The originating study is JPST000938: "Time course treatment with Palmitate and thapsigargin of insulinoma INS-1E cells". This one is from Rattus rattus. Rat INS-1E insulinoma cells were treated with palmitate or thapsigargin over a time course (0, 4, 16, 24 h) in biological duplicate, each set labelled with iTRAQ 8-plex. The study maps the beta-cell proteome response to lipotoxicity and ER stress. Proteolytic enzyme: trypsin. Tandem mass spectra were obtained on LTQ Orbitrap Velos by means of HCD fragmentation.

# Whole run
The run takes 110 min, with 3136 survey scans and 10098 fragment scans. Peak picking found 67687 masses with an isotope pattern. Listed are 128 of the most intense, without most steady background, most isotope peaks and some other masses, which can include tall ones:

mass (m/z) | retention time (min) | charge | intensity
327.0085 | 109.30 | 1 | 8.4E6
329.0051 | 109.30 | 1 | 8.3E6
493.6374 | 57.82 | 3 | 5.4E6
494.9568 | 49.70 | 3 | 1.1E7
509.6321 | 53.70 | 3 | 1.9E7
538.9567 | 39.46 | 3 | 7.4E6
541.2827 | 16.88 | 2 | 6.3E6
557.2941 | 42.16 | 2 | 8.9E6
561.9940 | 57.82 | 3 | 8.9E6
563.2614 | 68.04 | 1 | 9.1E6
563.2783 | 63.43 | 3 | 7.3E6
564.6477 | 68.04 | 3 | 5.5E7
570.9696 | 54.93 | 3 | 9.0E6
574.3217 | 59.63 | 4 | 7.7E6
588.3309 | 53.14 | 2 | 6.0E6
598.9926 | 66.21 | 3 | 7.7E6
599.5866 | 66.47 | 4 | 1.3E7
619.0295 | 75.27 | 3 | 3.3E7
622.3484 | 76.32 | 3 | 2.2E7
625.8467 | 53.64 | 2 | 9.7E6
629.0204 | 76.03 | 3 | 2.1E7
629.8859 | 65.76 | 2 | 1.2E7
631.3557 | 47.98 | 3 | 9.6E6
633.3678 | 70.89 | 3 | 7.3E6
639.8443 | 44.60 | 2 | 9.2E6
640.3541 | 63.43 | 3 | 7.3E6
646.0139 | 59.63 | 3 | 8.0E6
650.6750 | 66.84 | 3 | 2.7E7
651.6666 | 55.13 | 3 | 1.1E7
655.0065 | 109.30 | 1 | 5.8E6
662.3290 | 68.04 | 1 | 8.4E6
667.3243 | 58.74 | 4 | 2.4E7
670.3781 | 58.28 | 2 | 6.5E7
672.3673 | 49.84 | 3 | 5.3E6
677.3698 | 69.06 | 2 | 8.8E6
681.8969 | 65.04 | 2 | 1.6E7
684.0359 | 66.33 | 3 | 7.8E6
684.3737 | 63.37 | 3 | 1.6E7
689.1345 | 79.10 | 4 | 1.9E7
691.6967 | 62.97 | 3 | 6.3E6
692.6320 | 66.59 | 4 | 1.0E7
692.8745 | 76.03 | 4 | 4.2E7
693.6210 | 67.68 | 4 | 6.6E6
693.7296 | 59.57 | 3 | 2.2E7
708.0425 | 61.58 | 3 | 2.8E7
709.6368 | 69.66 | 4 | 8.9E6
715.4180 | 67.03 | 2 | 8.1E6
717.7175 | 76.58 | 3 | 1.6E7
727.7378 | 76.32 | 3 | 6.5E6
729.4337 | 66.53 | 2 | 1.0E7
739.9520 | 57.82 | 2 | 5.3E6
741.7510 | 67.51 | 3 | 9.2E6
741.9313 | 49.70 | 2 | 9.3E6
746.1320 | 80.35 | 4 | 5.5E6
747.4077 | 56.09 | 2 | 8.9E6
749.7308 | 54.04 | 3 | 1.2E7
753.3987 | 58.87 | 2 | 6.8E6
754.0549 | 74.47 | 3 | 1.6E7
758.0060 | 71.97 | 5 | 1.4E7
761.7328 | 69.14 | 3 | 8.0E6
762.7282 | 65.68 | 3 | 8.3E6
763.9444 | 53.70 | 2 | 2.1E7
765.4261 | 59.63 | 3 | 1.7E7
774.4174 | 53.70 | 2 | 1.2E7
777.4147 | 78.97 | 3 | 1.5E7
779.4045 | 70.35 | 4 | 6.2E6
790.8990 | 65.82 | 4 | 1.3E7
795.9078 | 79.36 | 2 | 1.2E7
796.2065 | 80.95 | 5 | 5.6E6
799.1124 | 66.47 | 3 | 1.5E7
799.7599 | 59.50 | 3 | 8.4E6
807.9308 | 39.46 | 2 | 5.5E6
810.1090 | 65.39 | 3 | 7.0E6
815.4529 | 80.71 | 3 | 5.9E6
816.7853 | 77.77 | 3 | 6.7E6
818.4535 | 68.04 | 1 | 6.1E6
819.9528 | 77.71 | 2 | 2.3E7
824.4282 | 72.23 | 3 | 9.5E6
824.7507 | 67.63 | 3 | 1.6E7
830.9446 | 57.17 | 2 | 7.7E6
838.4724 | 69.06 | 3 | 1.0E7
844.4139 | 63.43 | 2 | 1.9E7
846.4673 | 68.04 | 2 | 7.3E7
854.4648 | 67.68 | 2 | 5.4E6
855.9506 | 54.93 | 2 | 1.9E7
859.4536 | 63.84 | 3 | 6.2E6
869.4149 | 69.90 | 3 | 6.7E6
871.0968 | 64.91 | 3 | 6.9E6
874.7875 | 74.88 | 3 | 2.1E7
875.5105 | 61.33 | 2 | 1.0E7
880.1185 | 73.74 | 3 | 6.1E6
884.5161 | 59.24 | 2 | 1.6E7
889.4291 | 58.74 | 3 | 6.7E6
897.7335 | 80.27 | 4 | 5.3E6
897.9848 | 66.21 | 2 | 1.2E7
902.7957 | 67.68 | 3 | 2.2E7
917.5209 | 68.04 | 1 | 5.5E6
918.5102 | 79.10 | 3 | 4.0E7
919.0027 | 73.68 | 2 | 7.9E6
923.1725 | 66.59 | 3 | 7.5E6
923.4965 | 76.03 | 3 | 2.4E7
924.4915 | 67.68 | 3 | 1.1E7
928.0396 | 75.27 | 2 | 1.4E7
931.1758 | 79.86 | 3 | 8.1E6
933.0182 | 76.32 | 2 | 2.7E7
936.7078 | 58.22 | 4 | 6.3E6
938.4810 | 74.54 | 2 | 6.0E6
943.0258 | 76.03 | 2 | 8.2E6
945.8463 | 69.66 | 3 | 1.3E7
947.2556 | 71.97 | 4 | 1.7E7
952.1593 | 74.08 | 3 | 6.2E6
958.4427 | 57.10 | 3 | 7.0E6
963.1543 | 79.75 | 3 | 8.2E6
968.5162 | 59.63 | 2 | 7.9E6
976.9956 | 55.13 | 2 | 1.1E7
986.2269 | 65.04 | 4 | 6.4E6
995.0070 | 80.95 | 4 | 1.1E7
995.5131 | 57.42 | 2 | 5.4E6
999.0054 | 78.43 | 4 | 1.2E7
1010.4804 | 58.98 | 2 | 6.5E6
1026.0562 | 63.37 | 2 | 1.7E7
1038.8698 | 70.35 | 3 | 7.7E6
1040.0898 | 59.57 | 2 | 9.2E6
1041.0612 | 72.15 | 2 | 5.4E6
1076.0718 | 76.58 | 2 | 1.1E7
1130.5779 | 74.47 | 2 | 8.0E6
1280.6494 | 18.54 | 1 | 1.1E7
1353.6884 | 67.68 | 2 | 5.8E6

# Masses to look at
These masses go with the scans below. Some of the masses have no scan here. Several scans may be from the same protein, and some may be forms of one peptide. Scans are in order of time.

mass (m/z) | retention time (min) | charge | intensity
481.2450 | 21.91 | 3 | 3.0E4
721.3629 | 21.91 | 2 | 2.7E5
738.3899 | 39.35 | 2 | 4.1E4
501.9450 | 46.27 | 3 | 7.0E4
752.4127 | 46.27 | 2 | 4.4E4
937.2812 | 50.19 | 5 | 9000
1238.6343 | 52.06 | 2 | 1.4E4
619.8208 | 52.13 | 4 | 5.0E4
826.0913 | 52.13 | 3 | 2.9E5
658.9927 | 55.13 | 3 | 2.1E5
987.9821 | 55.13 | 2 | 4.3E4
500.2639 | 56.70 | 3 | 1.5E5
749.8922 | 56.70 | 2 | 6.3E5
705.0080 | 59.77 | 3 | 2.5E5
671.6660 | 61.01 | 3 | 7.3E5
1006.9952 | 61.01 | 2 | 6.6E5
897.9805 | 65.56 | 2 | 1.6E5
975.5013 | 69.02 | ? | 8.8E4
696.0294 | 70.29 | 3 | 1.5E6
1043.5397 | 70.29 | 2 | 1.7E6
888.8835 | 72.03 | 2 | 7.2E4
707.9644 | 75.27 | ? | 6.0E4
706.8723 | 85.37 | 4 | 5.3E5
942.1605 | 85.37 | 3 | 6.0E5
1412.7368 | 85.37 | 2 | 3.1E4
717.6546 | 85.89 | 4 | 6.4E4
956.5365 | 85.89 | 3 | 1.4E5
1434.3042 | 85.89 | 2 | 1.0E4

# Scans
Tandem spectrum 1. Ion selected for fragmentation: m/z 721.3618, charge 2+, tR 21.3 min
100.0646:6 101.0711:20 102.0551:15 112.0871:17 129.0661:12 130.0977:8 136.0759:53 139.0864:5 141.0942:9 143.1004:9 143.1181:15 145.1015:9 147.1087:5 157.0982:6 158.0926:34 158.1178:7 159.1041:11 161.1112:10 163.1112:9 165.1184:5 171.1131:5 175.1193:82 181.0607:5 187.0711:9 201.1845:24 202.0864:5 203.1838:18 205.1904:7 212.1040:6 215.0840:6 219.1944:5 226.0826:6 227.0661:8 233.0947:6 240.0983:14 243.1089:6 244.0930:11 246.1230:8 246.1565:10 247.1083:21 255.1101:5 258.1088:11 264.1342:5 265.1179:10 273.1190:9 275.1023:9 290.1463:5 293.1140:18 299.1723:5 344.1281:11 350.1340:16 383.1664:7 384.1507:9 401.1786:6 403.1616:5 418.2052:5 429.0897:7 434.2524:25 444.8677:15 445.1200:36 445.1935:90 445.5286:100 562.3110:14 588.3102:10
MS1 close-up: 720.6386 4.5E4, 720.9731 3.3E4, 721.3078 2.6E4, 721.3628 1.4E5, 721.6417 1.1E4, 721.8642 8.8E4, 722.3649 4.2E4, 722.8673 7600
Best match: [iTRAQ8plex]-EQYEGLQDR
Probability: 99%
Other contenders: none
From: Microtubule-actin cross-linking factor 1 (Macf1, D3ZHV2, Rattus norvegicus)
Assignments: 175.12 (y1), 290.15 (y2), 418.21 (y3), 588.31 (y5), 434.25 (b1), 562.31 (b2), 158.09 (y1-NH3), 273.12 (y2-NH3), 401.18 (y3-NH3), 299.17 (int GLQ), 350.13 (int YEG), 101.07 (immonium Q), 102.06 (immonium E), 112.09 (immonium R-NH3), 136.08 (immonium Y)

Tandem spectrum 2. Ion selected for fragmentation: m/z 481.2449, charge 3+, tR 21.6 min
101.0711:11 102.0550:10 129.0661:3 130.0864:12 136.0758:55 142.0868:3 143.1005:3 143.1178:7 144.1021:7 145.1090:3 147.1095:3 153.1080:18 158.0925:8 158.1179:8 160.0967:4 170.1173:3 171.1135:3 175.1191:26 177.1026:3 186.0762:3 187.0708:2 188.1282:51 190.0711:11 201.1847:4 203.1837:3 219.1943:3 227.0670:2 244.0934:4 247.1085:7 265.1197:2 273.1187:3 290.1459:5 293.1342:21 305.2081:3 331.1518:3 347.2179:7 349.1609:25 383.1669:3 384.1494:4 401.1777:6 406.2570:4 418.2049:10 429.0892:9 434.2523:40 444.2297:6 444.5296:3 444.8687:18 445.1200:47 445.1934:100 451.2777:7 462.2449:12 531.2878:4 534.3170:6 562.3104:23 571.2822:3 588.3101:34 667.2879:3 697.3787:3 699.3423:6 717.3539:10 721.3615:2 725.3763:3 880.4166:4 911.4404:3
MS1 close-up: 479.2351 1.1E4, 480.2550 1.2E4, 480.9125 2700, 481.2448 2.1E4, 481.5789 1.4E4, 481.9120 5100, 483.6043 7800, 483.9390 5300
The same neutral mass as scan 1, in a different charge state and at about the same time. Shared peaks include that scan's b1, b2, y1, y2, y3 and y5.
Best match: [iTRAQ8plex]-EQYEGLQDR
Probability: 99%
Other contenders: none
From: Microtubule-actin cross-linking factor 1 (Macf1, D3ZHV2, Rattus norvegicus)
Assignments: 175.12 (y1), 290.15 (y2), 418.20 (y3), 531.29 (y4), 588.31 (y5), 717.35 (y6), 880.42 (y7), 434.25 (b1), 562.31 (b2), 725.38 (b3), 911.44 (b5), 158.09 (y1-NH3), 273.12 (y2-NH3), 401.18 (y3-NH3), 571.28 (y5-NH3), 699.34 (y6-H2O), 406.26 (a1), 534.32 (a2), 697.38 (a3), 721.36 (precursor++), 101.07 (immonium Q), 102.06 (immonium E), 136.08 (immonium Y), 305.21 (whole tag)

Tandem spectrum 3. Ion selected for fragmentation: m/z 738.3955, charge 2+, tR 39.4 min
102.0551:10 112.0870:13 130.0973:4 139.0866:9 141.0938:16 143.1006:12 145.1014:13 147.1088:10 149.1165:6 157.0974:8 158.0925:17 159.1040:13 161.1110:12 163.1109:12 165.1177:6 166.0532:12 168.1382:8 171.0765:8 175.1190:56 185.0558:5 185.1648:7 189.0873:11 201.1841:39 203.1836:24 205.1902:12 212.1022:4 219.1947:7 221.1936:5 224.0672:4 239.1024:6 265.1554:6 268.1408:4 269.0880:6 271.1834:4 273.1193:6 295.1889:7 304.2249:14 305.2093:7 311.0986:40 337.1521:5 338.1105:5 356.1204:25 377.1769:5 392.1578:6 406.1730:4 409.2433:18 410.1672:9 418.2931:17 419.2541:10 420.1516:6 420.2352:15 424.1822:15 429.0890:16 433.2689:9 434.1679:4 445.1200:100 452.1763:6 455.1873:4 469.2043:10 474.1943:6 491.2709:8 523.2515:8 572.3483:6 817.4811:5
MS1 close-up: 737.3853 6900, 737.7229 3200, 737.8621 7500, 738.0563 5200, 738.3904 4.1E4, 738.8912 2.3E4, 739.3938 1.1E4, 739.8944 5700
Best match: not identified

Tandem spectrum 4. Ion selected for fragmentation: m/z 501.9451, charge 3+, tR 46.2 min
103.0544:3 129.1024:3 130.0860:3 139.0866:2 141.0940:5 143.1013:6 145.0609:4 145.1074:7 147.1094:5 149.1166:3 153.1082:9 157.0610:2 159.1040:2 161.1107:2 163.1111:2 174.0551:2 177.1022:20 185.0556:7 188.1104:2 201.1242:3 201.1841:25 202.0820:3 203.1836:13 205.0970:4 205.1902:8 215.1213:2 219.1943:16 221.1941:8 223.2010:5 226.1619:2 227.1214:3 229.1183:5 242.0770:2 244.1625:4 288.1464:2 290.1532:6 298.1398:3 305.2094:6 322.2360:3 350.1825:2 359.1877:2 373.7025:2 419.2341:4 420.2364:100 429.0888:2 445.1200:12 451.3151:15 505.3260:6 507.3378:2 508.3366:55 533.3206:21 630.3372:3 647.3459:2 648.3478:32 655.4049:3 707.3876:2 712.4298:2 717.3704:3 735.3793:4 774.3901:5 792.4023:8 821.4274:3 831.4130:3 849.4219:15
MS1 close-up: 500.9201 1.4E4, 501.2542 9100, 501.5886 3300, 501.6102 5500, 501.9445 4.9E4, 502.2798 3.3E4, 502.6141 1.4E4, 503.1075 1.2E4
Best match: [iTRAQ8plex]-DLDSGGFGK[iTRAQ8plex]
Probability: 99%
Other contenders: none
From: Receptor-interacting serine/threonine-protein kinase 1 (Ripk1, A6J7H3, Rattus norvegicus)
Assignments: 451.32 (y1), 226.16 (y1++), 508.34 (y2), 655.40 (y3), 712.43 (y4), 420.24 (b1), 533.32 (b2), 648.35 (b3), 735.38 (b4), 792.40 (b5), 849.42 (b6), 630.34 (b3-H2O), 717.37 (b4-H2O), 774.39 (b5-H2O), 831.41 (b6-H2O), 505.33 (a2), 707.39 (a4), 821.43 (a6), 145.06 (int SG), 177.10 (int GF-CO), 201.12 (int LD-CO), 202.08 (int SGG), 205.10 (int GF), 229.12 (int LD), 305.21 (whole tag)

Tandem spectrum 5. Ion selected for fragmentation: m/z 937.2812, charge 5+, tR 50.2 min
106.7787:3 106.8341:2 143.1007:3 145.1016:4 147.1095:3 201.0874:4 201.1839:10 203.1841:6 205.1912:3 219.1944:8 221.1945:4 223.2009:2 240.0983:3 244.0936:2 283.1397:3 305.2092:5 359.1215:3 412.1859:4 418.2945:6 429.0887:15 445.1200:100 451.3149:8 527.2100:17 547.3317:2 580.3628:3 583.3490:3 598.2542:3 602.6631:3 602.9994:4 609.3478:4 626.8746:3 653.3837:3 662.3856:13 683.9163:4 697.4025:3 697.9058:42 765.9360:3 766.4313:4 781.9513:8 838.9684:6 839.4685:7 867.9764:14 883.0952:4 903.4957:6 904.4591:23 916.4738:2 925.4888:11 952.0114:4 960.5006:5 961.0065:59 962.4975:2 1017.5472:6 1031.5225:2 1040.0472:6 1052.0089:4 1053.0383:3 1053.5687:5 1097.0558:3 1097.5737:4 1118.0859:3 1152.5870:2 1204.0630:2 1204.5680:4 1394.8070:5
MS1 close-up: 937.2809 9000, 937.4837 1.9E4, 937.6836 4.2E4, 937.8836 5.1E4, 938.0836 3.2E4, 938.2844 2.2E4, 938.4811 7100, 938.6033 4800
Best match: [iTRAQ8plex]-LEK[iTRAQ8plex]GESAAPANEDIAEEQNGTANGFSETNSK[iTRAQ8plex]EK[iTRAQ8plex]
Probability: 90%
Other contenders: none
From: SUZ12 polycomb repressive complex 2 subunit (Suz12, A0A8I6AIG5, Rattus norvegicus)
Assignments: 451.31 (y1), 580.36 (y2), 765.94 (y8++), 839.47 (y9++), 867.98 (y10++), 960.50 (y12++), 418.29 (b1), 547.33 (b2), 583.35 (b5++), 626.87 (b6++), 662.39 (b7++), 1394.81 (b8), 697.91 (b8++), 781.95 (b10++), 838.97 (b11++), 903.50 (b12++), 961.01 (b13++), 1017.55 (b14++), 916.47 (y11-NH3++), 653.38 (b7-H2O++), 952.01 (b13-H2O++), 201.09 (int AE), 244.09 (int NE), 283.14 (int PAN), 359.12 (int NED), 412.19 (int PANE), 527.21 (int PANED), 305.21 (whole tag), 766.43 (y8++ 13C)

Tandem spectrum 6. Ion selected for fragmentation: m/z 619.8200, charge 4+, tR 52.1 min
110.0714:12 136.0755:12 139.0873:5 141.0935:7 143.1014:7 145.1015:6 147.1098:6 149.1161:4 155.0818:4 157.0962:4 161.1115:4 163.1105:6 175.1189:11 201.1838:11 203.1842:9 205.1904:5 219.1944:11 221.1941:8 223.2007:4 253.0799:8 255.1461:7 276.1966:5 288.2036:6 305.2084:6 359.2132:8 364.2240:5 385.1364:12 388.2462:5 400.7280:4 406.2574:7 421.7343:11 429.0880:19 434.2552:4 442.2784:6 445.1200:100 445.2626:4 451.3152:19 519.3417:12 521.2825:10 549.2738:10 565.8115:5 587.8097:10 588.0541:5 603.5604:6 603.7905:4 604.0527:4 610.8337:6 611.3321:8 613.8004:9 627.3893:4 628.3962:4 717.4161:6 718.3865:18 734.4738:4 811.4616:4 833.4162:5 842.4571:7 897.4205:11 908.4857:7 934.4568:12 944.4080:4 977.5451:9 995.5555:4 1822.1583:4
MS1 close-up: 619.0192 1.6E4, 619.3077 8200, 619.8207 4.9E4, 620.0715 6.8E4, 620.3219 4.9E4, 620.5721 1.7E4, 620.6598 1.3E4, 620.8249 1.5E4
Best match: [iTRAQ8plex]-TLHADPGDDPGTPSPSPEIIR
Probability: 99%
Other contenders: none
From: Gem-interacting protein (Gmip, D3ZA46, Rattus norvegicus)
Assignments: 175.12 (y1), 288.20 (y2), 627.39 (y5), 811.46 (y7), 995.56 (y9), 406.26 (b1), 519.34 (b2), 364.22 (b4++), 842.46 (b5), 421.73 (b5++), 613.80 (b9++), 833.42 (b14++), 977.55 (y9-H2O), 628.40 (a3), 110.07 (immonium H), 305.21 (whole tag)

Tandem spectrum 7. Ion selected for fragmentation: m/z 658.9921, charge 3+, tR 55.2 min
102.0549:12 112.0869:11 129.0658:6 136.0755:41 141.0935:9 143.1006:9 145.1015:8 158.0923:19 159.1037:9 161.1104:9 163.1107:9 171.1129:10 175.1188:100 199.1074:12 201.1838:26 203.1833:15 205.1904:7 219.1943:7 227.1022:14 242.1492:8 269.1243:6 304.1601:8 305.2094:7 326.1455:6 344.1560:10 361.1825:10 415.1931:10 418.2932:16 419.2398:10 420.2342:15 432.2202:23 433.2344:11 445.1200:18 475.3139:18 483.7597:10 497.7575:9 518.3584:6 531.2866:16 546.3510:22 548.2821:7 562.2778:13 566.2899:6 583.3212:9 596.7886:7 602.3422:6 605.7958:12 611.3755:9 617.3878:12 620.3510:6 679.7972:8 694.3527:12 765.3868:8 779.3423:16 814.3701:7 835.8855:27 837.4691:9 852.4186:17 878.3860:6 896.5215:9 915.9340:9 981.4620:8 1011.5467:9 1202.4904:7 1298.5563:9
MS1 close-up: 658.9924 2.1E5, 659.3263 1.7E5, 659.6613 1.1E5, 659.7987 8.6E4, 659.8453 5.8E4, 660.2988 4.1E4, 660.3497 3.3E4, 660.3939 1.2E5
Best match: [iTRAQ8plex]-LGAAPEEESAYVAGER + a sodium ion in place of a proton (+21.982 Da) (site open)
Probability: 90%
Other contenders: none
From: NSFL1 cofactor p47 (Nsfl1c, O35987, Rattus norvegicus)
Assignments: 175.12 (y1), 304.16 (y2), 361.18 (y3), 432.22 (y4), 531.29 (y5), 694.35 (y6), 765.39 (y7), 852.42 (y8), 981.46 (y9), 679.80 (y12++), 779.34 (y15++), 418.29 (b1), 475.31 (b2), 546.35 (b3), 617.39 (b4), 158.09 (y1-NH3), 344.16 (y3-NH3), 415.19 (y4-NH3), 518.36 (a3), 129.07 (int GA), 171.11 (int VA), 102.05 (immonium E), 112.09 (immonium R-NH3), 136.08 (immonium Y), 305.21 (whole tag)

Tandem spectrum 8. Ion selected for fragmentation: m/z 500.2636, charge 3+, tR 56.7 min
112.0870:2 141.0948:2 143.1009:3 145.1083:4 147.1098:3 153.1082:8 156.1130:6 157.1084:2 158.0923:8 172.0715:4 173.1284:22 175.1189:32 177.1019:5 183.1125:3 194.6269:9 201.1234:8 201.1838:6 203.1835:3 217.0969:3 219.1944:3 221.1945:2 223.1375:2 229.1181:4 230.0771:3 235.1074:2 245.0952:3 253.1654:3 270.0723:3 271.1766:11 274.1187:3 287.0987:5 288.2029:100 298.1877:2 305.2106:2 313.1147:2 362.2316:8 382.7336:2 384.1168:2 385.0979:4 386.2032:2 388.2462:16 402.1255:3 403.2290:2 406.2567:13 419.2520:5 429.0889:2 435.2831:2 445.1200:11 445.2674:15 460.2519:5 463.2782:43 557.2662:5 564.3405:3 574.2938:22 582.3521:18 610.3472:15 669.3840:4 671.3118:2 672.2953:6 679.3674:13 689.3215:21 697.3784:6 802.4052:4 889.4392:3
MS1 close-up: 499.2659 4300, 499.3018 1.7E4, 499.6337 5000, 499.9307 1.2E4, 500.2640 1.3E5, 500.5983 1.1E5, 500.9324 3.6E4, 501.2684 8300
Best match: [iTRAQ8plex]-TGFSLDNGDLR
Probability: 99%
Other contenders: none
From: NSFL1 cofactor p47 (Nsfl1c, O35987, Rattus norvegicus)
Assignments: 175.12 (y1), 288.20 (y2), 403.23 (y3), 460.25 (y4), 574.29 (y5), 689.32 (y6), 802.41 (y7), 889.44 (y8), 406.26 (b1), 463.28 (b2), 610.35 (b3), 697.38 (b4), 157.11 (y1-H2O), 158.09 (y1-NH3), 271.18 (y2-NH3), 386.20 (y3-NH3), 557.27 (y5-NH3), 671.31 (y6-H2O), 672.30 (y6-NH3), 445.27 (b2-H2O), 679.37 (b4-H2O), 435.28 (a2), 582.35 (a3), 669.38 (a4), 172.07 (int NG), 173.13 (int SL-CO), 183.11 (int SL-H2O), 201.12 (int SL), 217.10 (int FS-H2O), 229.12 (int LD), 230.08 (int DN), 235.11 (int FS), 287.10 (int DNG), 402.13 (int DNGD), 112.09 (immonium R-NH3), 305.21 (whole tag)

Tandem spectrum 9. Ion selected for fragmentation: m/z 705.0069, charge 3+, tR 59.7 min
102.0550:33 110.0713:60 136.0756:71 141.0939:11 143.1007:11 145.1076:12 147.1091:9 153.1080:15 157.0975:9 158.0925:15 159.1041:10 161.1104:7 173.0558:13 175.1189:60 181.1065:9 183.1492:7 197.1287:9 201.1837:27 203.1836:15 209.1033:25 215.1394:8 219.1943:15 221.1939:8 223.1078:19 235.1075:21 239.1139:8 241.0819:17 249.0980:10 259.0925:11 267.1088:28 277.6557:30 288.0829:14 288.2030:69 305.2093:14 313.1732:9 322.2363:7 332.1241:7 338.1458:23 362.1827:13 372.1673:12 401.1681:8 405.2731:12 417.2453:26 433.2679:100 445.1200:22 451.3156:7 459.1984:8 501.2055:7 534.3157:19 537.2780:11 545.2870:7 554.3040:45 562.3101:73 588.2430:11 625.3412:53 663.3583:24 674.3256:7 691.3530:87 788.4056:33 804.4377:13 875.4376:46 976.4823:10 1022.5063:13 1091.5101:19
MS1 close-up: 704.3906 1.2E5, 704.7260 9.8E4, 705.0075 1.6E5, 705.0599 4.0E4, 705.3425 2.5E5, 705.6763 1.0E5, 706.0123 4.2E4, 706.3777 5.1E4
Best match: [iTRAQ8plex]-QEELGDDFSYAHELR
Probability: 99%
Other contenders: none
From: Gamma-tubulin complex component 6 (Tubgcp6, A6K7J3, Rattus norvegicus)
Assignments: 175.12 (y1), 288.20 (y2), 417.25 (y3), 554.30 (y4), 277.66 (y4++), 625.34 (y5), 313.17 (y5++), 788.41 (y6), 875.44 (y7), 1022.51 (y8), 433.27 (b1), 562.31 (b2), 691.35 (b3), 804.44 (b4), 976.48 (b6), 1091.51 (b7), 158.09 (y1-NH3), 537.28 (y4-NH3), 545.29 (b2-NH3), 674.33 (b3-NH3), 405.27 (a1), 534.32 (a2), 663.36 (a3), 173.06 (int GD), 181.11 (int AH-CO), 209.10 (int AH), 235.11 (int FS), 239.11 (int HE-CO), 241.08 (int EE-H2O), 249.10 (int HE-H2O), 259.09 (int EE), 267.11 (int HE), 288.08 (int GDD), 338.15 (int AHE), 372.17 (int YAH), 401.17 (int LGDD), 459.20 (int SYAH), 501.21 (int YAHE), 102.06 (immonium E), 110.07 (immonium H), 136.08 (immonium Y), 305.21 (whole tag)

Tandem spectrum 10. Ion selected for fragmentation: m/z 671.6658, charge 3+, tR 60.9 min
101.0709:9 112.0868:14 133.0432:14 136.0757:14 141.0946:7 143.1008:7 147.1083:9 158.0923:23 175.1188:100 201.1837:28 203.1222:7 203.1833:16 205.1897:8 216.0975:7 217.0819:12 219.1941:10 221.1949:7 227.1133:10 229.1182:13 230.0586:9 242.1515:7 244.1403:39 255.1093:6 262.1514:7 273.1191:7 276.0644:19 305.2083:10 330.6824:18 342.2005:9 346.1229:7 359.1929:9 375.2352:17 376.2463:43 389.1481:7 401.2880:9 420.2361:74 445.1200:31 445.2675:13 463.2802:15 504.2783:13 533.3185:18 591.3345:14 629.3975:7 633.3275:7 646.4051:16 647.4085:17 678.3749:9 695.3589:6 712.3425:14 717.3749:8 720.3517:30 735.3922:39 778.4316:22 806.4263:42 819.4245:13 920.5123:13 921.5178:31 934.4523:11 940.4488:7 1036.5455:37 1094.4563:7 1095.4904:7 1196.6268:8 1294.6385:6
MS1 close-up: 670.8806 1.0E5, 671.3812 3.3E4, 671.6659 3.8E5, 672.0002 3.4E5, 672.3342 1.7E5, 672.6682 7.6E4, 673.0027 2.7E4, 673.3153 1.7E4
Best match: [iTRAQ8plex]-ASQSGALC[Carbamidomethyl]DVSEELSR
Probability: 99%
Other contenders: none
From: Taxilin alpha (Txlna, B2GV14, Rattus norvegicus)
Assignments: 175.12 (y1), 262.15 (y2), 375.24 (y3), 504.28 (y4), 633.33 (y5), 720.35 (y6), 819.42 (y7), 934.45 (y8), 1094.46 (y9), 376.25 (b1), 463.28 (b2), 591.33 (b3), 678.37 (b4), 735.39 (b5), 806.43 (b6), 158.09 (y1-NH3), 244.14 (y2-H2O), 445.27 (b2-H2O), 717.37 (b5-H2O), 778.43 (a6), 216.10 (int SQ), 217.08 (int SE), 242.15 (int GAL), 255.11 (int QSG-H2O), 273.12 (int QSG), 276.06 (int C[Carbamidomethyl]D), 346.12 (int SEE), 389.15 (int LC[Carbamidomethyl]D), 101.07 (immonium Q), 112.09 (immonium R-NH3), 133.04 (immonium C(cam)), 305.21 (whole tag)

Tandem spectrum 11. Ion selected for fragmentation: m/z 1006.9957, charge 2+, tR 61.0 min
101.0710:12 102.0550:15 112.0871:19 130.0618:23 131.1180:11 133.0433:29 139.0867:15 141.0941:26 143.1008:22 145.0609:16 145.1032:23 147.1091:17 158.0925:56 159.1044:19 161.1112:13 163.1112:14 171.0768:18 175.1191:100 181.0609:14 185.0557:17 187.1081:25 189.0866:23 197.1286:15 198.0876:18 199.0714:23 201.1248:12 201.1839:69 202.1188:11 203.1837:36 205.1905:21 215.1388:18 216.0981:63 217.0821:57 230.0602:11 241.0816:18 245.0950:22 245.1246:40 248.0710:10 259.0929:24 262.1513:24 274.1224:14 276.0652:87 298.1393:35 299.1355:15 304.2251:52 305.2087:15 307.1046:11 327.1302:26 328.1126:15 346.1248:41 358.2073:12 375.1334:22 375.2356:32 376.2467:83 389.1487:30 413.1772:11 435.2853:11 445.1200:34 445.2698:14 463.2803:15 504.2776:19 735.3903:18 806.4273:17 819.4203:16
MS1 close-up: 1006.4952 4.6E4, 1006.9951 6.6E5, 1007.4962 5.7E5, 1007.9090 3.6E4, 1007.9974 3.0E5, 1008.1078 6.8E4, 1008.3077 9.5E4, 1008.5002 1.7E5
The same neutral mass as scan 10, in a different charge state and at about the same time. The peaks in common include scan 10's b2, b5, b6, y1, y2, y3, y4 and y7.
Best match: [iTRAQ8plex]-ASQSGALC[Carbamidomethyl]DVSEELSR
Probability: 99%
Other contenders: none
From: Taxilin alpha (Txlna, B2GV14, Rattus norvegicus)
Assignments: 175.12 (y1), 262.15 (y2), 375.24 (y3), 504.28 (y4), 819.42 (y7), 376.25 (b1), 463.28 (b2), 735.39 (b5), 806.43 (b6), 158.09 (y1-NH3), 245.12 (y2-NH3), 358.21 (y3-NH3), 445.27 (b2-H2O), 435.29 (a2), 198.09 (int SGA-H2O), 216.10 (int SGA), 328.11 (int SEE-H2O), 346.12 (int SEE), 375.13 (int C[Carbamidomethyl]DV), 389.15 (int LC[Carbamidomethyl]D), 101.07 (immonium Q), 102.06 (immonium E), 112.09 (immonium R-NH3), 133.04 (immonium C(cam)), 305.21 (whole tag)

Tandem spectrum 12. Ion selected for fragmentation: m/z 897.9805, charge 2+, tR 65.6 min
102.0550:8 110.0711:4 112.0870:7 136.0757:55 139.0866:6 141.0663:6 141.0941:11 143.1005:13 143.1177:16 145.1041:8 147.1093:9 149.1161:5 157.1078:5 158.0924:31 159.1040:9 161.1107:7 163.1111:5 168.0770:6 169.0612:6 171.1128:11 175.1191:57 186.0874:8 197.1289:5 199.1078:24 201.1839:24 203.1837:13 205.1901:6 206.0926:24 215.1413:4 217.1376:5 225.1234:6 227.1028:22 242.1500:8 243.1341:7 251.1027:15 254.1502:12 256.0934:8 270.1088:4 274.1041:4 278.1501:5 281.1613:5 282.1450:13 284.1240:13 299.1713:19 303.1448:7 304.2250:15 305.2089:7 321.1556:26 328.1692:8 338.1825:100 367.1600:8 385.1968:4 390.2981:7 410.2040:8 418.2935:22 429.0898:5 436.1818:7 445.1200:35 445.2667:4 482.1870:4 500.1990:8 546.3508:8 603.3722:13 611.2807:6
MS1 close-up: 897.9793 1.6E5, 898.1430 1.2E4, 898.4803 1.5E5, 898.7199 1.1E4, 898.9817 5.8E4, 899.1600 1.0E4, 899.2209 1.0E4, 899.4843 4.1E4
Best match: [iTRAQ8plex]-LQGIEIPEGTDYR
Probability: 99%
Other contenders: none
From: HscB mitochondrial iron-sulfur cluster co-chaperone (Hscb, A0A8I6A2K9, Rattus norvegicus)
Assignments: 175.12 (y1), 338.18 (y2), 611.28 (y5), 418.29 (b1), 546.35 (b2), 603.37 (b3), 157.11 (y1-H2O), 158.09 (y1-NH3), 321.16 (y2-NH3), 436.18 (y3-NH3), 390.30 (a1), 256.09 (int GTD-H2O), 274.10 (int GTD), 284.12 (int PEG), 299.17 (int QGI), 500.20 (int PEGTD), 102.06 (immonium E), 112.09 (immonium R-NH3), 136.08 (immonium Y), 305.21 (whole tag)

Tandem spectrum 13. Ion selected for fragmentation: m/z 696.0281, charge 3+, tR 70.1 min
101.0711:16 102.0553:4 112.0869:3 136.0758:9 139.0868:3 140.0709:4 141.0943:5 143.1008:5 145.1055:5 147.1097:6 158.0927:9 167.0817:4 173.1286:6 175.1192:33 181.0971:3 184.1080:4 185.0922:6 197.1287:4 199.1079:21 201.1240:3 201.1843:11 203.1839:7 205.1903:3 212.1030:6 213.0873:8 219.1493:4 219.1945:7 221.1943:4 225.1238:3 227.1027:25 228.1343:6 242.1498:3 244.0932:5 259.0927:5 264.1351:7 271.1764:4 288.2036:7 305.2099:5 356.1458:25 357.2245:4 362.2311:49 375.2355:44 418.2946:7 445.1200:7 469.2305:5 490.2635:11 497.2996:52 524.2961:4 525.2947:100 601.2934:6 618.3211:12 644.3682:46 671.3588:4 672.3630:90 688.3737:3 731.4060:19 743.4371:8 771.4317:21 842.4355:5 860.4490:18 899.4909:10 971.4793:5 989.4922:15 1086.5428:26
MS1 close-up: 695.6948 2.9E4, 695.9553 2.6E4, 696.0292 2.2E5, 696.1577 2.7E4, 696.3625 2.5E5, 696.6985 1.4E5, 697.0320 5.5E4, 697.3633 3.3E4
Best match: [iTRAQ8plex]-GYFVQTPEELQDSLR
Probability: 99%
Other contenders: none
From: 2-hydroxyacyl-CoA lyase 1 (Hacl1, Q8CHM7, Rattus norvegicus)
Assignments: 175.12 (y1), 288.20 (y2), 375.24 (y3), 490.26 (y4), 618.32 (y5), 731.41 (y6), 860.45 (y7), 989.49 (y8), 1086.54 (y9), 362.23 (b1), 525.29 (b2), 672.36 (b3), 771.43 (b4), 899.49 (b5), 158.09 (y1-NH3), 271.18 (y2-NH3), 357.22 (y3-H2O), 601.29 (y5-NH3), 842.44 (y7-H2O), 971.48 (y8-H2O), 497.30 (a2), 644.37 (a3), 743.44 (a4), 173.13 (int SL-CO), 181.10 (int TP-H2O), 199.11 (int TP), 201.12 (int SL), 227.10 (int PE), 228.13 (int VQ), 242.15 (int LQ), 244.09 (int QD), 259.09 (int EE), 356.15 (int PEE), 469.23 (int PEEL), 101.07 (immonium Q), 102.06 (immonium E), 112.09 (immonium R-NH3), 136.08 (immonium Y), 305.21 (whole tag)

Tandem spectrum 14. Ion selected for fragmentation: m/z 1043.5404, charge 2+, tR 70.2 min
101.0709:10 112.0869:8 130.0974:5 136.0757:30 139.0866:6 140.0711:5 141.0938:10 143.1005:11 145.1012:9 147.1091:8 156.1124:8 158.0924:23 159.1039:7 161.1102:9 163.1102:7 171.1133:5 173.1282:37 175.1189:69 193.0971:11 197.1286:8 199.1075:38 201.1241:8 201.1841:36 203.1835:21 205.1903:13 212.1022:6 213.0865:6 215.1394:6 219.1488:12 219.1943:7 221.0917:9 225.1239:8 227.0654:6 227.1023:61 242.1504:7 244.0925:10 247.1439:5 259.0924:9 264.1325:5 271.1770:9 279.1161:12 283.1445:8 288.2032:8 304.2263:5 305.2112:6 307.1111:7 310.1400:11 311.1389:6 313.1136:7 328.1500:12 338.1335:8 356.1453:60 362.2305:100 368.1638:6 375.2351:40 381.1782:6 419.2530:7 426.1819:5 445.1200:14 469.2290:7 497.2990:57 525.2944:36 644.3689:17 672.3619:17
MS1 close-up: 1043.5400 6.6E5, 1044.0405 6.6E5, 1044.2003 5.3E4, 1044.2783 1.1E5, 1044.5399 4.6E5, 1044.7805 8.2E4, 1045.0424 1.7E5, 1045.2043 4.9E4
Same neutral mass as scan 13, at another charge and at about the same time. The peaks in common include scan 13's b1, b2, b3, y1, y2 and y3.
Best match: [iTRAQ8plex]-GYFVQTPEELQDSLR
Probability: 90%
Other contenders: none
From: 2-hydroxyacyl-CoA lyase 1 (Hacl1, Q8CHM7, Rattus norvegicus)
Assignments: 175.12 (y1), 288.20 (y2), 375.24 (y3), 362.23 (b1), 525.29 (b2), 672.36 (b3), 158.09 (y1-NH3), 271.18 (y2-NH3), 497.30 (a2), 644.37 (a3), 310.14 (int TPE-H2O), 328.15 (int TPE), 338.13 (int PEE-H2O), 356.15 (int PEE), 469.23 (int PEEL), 101.07 (immonium Q), 112.09 (immonium R-NH3), 136.08 (immonium Y), 305.21 (whole tag)

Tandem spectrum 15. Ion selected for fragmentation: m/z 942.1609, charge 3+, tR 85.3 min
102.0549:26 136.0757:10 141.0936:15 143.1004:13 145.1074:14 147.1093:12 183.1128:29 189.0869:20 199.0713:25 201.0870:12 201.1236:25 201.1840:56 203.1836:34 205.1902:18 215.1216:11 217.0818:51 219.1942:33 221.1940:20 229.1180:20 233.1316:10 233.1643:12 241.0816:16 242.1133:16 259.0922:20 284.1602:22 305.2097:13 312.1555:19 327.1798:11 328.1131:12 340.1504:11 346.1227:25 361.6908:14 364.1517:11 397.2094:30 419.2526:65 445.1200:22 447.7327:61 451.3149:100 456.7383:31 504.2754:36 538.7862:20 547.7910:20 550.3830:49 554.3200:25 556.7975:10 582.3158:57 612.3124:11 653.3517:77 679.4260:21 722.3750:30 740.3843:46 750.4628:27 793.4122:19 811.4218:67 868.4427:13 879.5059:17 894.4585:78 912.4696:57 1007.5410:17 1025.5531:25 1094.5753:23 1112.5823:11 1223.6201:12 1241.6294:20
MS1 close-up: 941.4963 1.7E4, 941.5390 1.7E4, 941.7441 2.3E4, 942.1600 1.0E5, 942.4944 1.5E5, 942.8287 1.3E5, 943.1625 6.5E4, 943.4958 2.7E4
Best match: [iTRAQ8plex]-NYASATLSEFLSEEVEAEVK[iTRAQ8plex]
Probability: 99%
Other contenders: none
From: Nucleolar protein 58 (Nop58, Q9QZ86, Rattus norvegicus)
Assignments: 451.31 (y1), 550.38 (y2), 679.43 (y3), 750.46 (y4), 879.51 (y5), 419.25 (b1), 582.32 (b2), 653.35 (b3), 740.38 (b4), 811.42 (b5), 912.47 (b6), 1025.55 (b7), 1112.58 (b8), 1241.63 (b9), 722.38 (b4-H2O), 793.41 (b5-H2O), 894.46 (b6-H2O), 1094.58 (b8-H2O), 1223.62 (b9-H2O), 183.11 (int LS-H2O), 189.09 (int SE-CO), 199.07 (int SE-H2O), 201.09 (int EA), 201.12 (int LS), 217.08 (int SE), 229.12 (int EV), 241.08 (int EE-H2O), 259.09 (int EE), 328.11 (int SEE-H2O), 346.12 (int SEE), 364.15 (int SEF), 102.05 (immonium E), 136.08 (immonium Y), 305.21 (whole tag)

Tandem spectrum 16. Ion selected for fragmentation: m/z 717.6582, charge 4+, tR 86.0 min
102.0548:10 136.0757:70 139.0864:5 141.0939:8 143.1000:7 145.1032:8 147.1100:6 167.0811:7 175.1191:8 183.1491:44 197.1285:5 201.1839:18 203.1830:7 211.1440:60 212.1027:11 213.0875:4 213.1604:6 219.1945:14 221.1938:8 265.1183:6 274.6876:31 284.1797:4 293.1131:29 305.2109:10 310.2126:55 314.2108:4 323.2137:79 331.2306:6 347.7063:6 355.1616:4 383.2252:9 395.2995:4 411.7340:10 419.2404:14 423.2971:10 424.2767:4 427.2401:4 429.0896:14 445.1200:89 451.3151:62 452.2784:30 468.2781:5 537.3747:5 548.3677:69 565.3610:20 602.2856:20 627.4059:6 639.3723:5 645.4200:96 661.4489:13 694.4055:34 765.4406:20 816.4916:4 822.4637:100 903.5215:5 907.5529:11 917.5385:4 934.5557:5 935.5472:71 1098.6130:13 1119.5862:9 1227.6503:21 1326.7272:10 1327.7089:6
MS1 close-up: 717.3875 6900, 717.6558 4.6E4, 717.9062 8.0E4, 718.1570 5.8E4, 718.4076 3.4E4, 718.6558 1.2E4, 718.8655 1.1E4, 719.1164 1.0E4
Best match: [iTRAQ8plex]-FLEAGIYEVPIVITDSGNPPK[iTRAQ8plex]
Probability: 99%
Other contenders: none
From: Cadherin-2 (Cdh2, Q9Z1Y3, Rattus norvegicus)
Assignments: 451.32 (y1), 548.37 (y2), 274.69 (y2++), 645.42 (y3), 323.21 (y3++), 816.49 (y5), 903.52 (y6), 1119.59 (y8), 452.28 (b1), 565.36 (b2), 694.41 (b3), 765.44 (b4), 822.46 (b5), 935.55 (b6), 1098.61 (b7), 1227.65 (b8), 1326.73 (b9), 627.41 (y3-H2O), 917.54 (b6-H2O), 537.37 (a2), 907.55 (a6), 183.15 (int PI-CO), 197.13 (int VP), 211.14 (int PI), 212.10 (int NP), 213.16 (int IV), 265.12 (int YE-CO), 293.11 (int YE), 310.21 (int VPI), 314.21 (int VIT), 423.30 (int PIVI), 639.37 (int PIVITD), 102.05 (immonium E), 136.08 (immonium Y), 305.21 (whole tag), 1327.71 (b9 13C)

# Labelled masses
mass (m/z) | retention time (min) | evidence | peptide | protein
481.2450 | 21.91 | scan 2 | [iTRAQ8plex]-EQYEGLQDR | Macf1
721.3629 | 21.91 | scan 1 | [iTRAQ8plex]-EQYEGLQDR | Macf1
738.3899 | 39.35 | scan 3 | unknown | -
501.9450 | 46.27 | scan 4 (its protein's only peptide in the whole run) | [iTRAQ8plex]-DLDSGGFGK[iTRAQ8plex] | Ripk1 (rests on one peptide)
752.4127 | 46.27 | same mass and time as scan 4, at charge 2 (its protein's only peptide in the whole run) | [iTRAQ8plex]-DLDSGGFGK[iTRAQ8plex] | Ripk1 (rests on one peptide)
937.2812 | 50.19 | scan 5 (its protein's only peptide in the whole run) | [iTRAQ8plex]-LEK[iTRAQ8plex]GESAAPANEDIAEEQNGTANGFSETNSK[iTRAQ8plex]EK[iTRAQ8plex] | Suz12 (rests on one peptide)
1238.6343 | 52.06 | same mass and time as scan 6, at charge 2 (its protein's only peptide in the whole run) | [iTRAQ8plex]-TLHADPGDDPGTPSPSPEIIR | Gmip (rests on one peptide)
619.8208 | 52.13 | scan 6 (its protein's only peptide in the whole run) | [iTRAQ8plex]-TLHADPGDDPGTPSPSPEIIR | Gmip (rests on one peptide)
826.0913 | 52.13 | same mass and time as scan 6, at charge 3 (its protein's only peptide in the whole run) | [iTRAQ8plex]-TLHADPGDDPGTPSPSPEIIR | Gmip (rests on one peptide)
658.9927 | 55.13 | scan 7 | [iTRAQ8plex]-LGAAPEEESAYVAGER and a sodium ion in place of a proton (+21.982 Da), position not fixed by the fragments | Nsfl1c
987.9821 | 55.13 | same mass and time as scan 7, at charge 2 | [iTRAQ8plex]-LGAAPEEESAYVAGER plus a sodium ion in place of a proton (+21.982 Da), site not determined | Nsfl1c
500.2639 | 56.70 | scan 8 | [iTRAQ8plex]-TGFSLDNGDLR | Nsfl1c
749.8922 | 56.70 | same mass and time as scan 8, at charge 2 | [iTRAQ8plex]-TGFSLDNGDLR | Nsfl1c
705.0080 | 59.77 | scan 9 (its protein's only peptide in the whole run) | [iTRAQ8plex]-QEELGDDFSYAHELR | Tubgcp6 (rests on one peptide)
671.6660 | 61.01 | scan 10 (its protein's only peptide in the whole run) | [iTRAQ8plex]-ASQSGALC[Carbamidomethyl]DVSEELSR | Txlna (rests on one peptide)
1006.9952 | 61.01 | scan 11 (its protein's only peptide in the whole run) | [iTRAQ8plex]-ASQSGALC[Carbamidomethyl]DVSEELSR | Txlna (rests on one peptide)
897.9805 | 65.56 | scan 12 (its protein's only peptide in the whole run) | [iTRAQ8plex]-LQGIEIPEGTDYR | Hscb (rests on one peptide)
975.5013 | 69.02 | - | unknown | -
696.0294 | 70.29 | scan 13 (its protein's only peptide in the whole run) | [iTRAQ8plex]-GYFVQTPEELQDSLR | Hacl1 (rests on one peptide)
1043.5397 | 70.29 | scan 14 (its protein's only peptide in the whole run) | [iTRAQ8plex]-GYFVQTPEELQDSLR | Hacl1 (rests on one peptide)
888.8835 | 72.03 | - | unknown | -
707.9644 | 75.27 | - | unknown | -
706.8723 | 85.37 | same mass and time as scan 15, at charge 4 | [iTRAQ8plex]-NYASATLSEFLSEEVEAEVK[iTRAQ8plex] | Nop58
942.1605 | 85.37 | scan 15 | [iTRAQ8plex]-NYASATLSEFLSEEVEAEVK[iTRAQ8plex] | Nop58
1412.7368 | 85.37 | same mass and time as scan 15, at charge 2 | [iTRAQ8plex]-NYASATLSEFLSEEVEAEVK[iTRAQ8plex] | Nop58
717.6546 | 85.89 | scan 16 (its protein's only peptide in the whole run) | [iTRAQ8plex]-FLEAGIYEVPIVITDSGNPPK[iTRAQ8plex] | Cdh2 (rests on one peptide)
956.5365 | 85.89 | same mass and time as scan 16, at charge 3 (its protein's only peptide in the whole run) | [iTRAQ8plex]-FLEAGIYEVPIVITDSGNPPK[iTRAQ8plex] | Cdh2 (rests on one peptide)
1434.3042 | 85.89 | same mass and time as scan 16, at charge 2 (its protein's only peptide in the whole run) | [iTRAQ8plex]-FLEAGIYEVPIVITDSGNPPK[iTRAQ8plex] | Cdh2 (rests on one peptide)

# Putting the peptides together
- Scans 7 and 8: 2 peptides of NSFL1 cofactor p47 (Nsfl1c, O35987, Rattus norvegicus). These scans cover residues 157-172 and 189-199 of its 370 residues.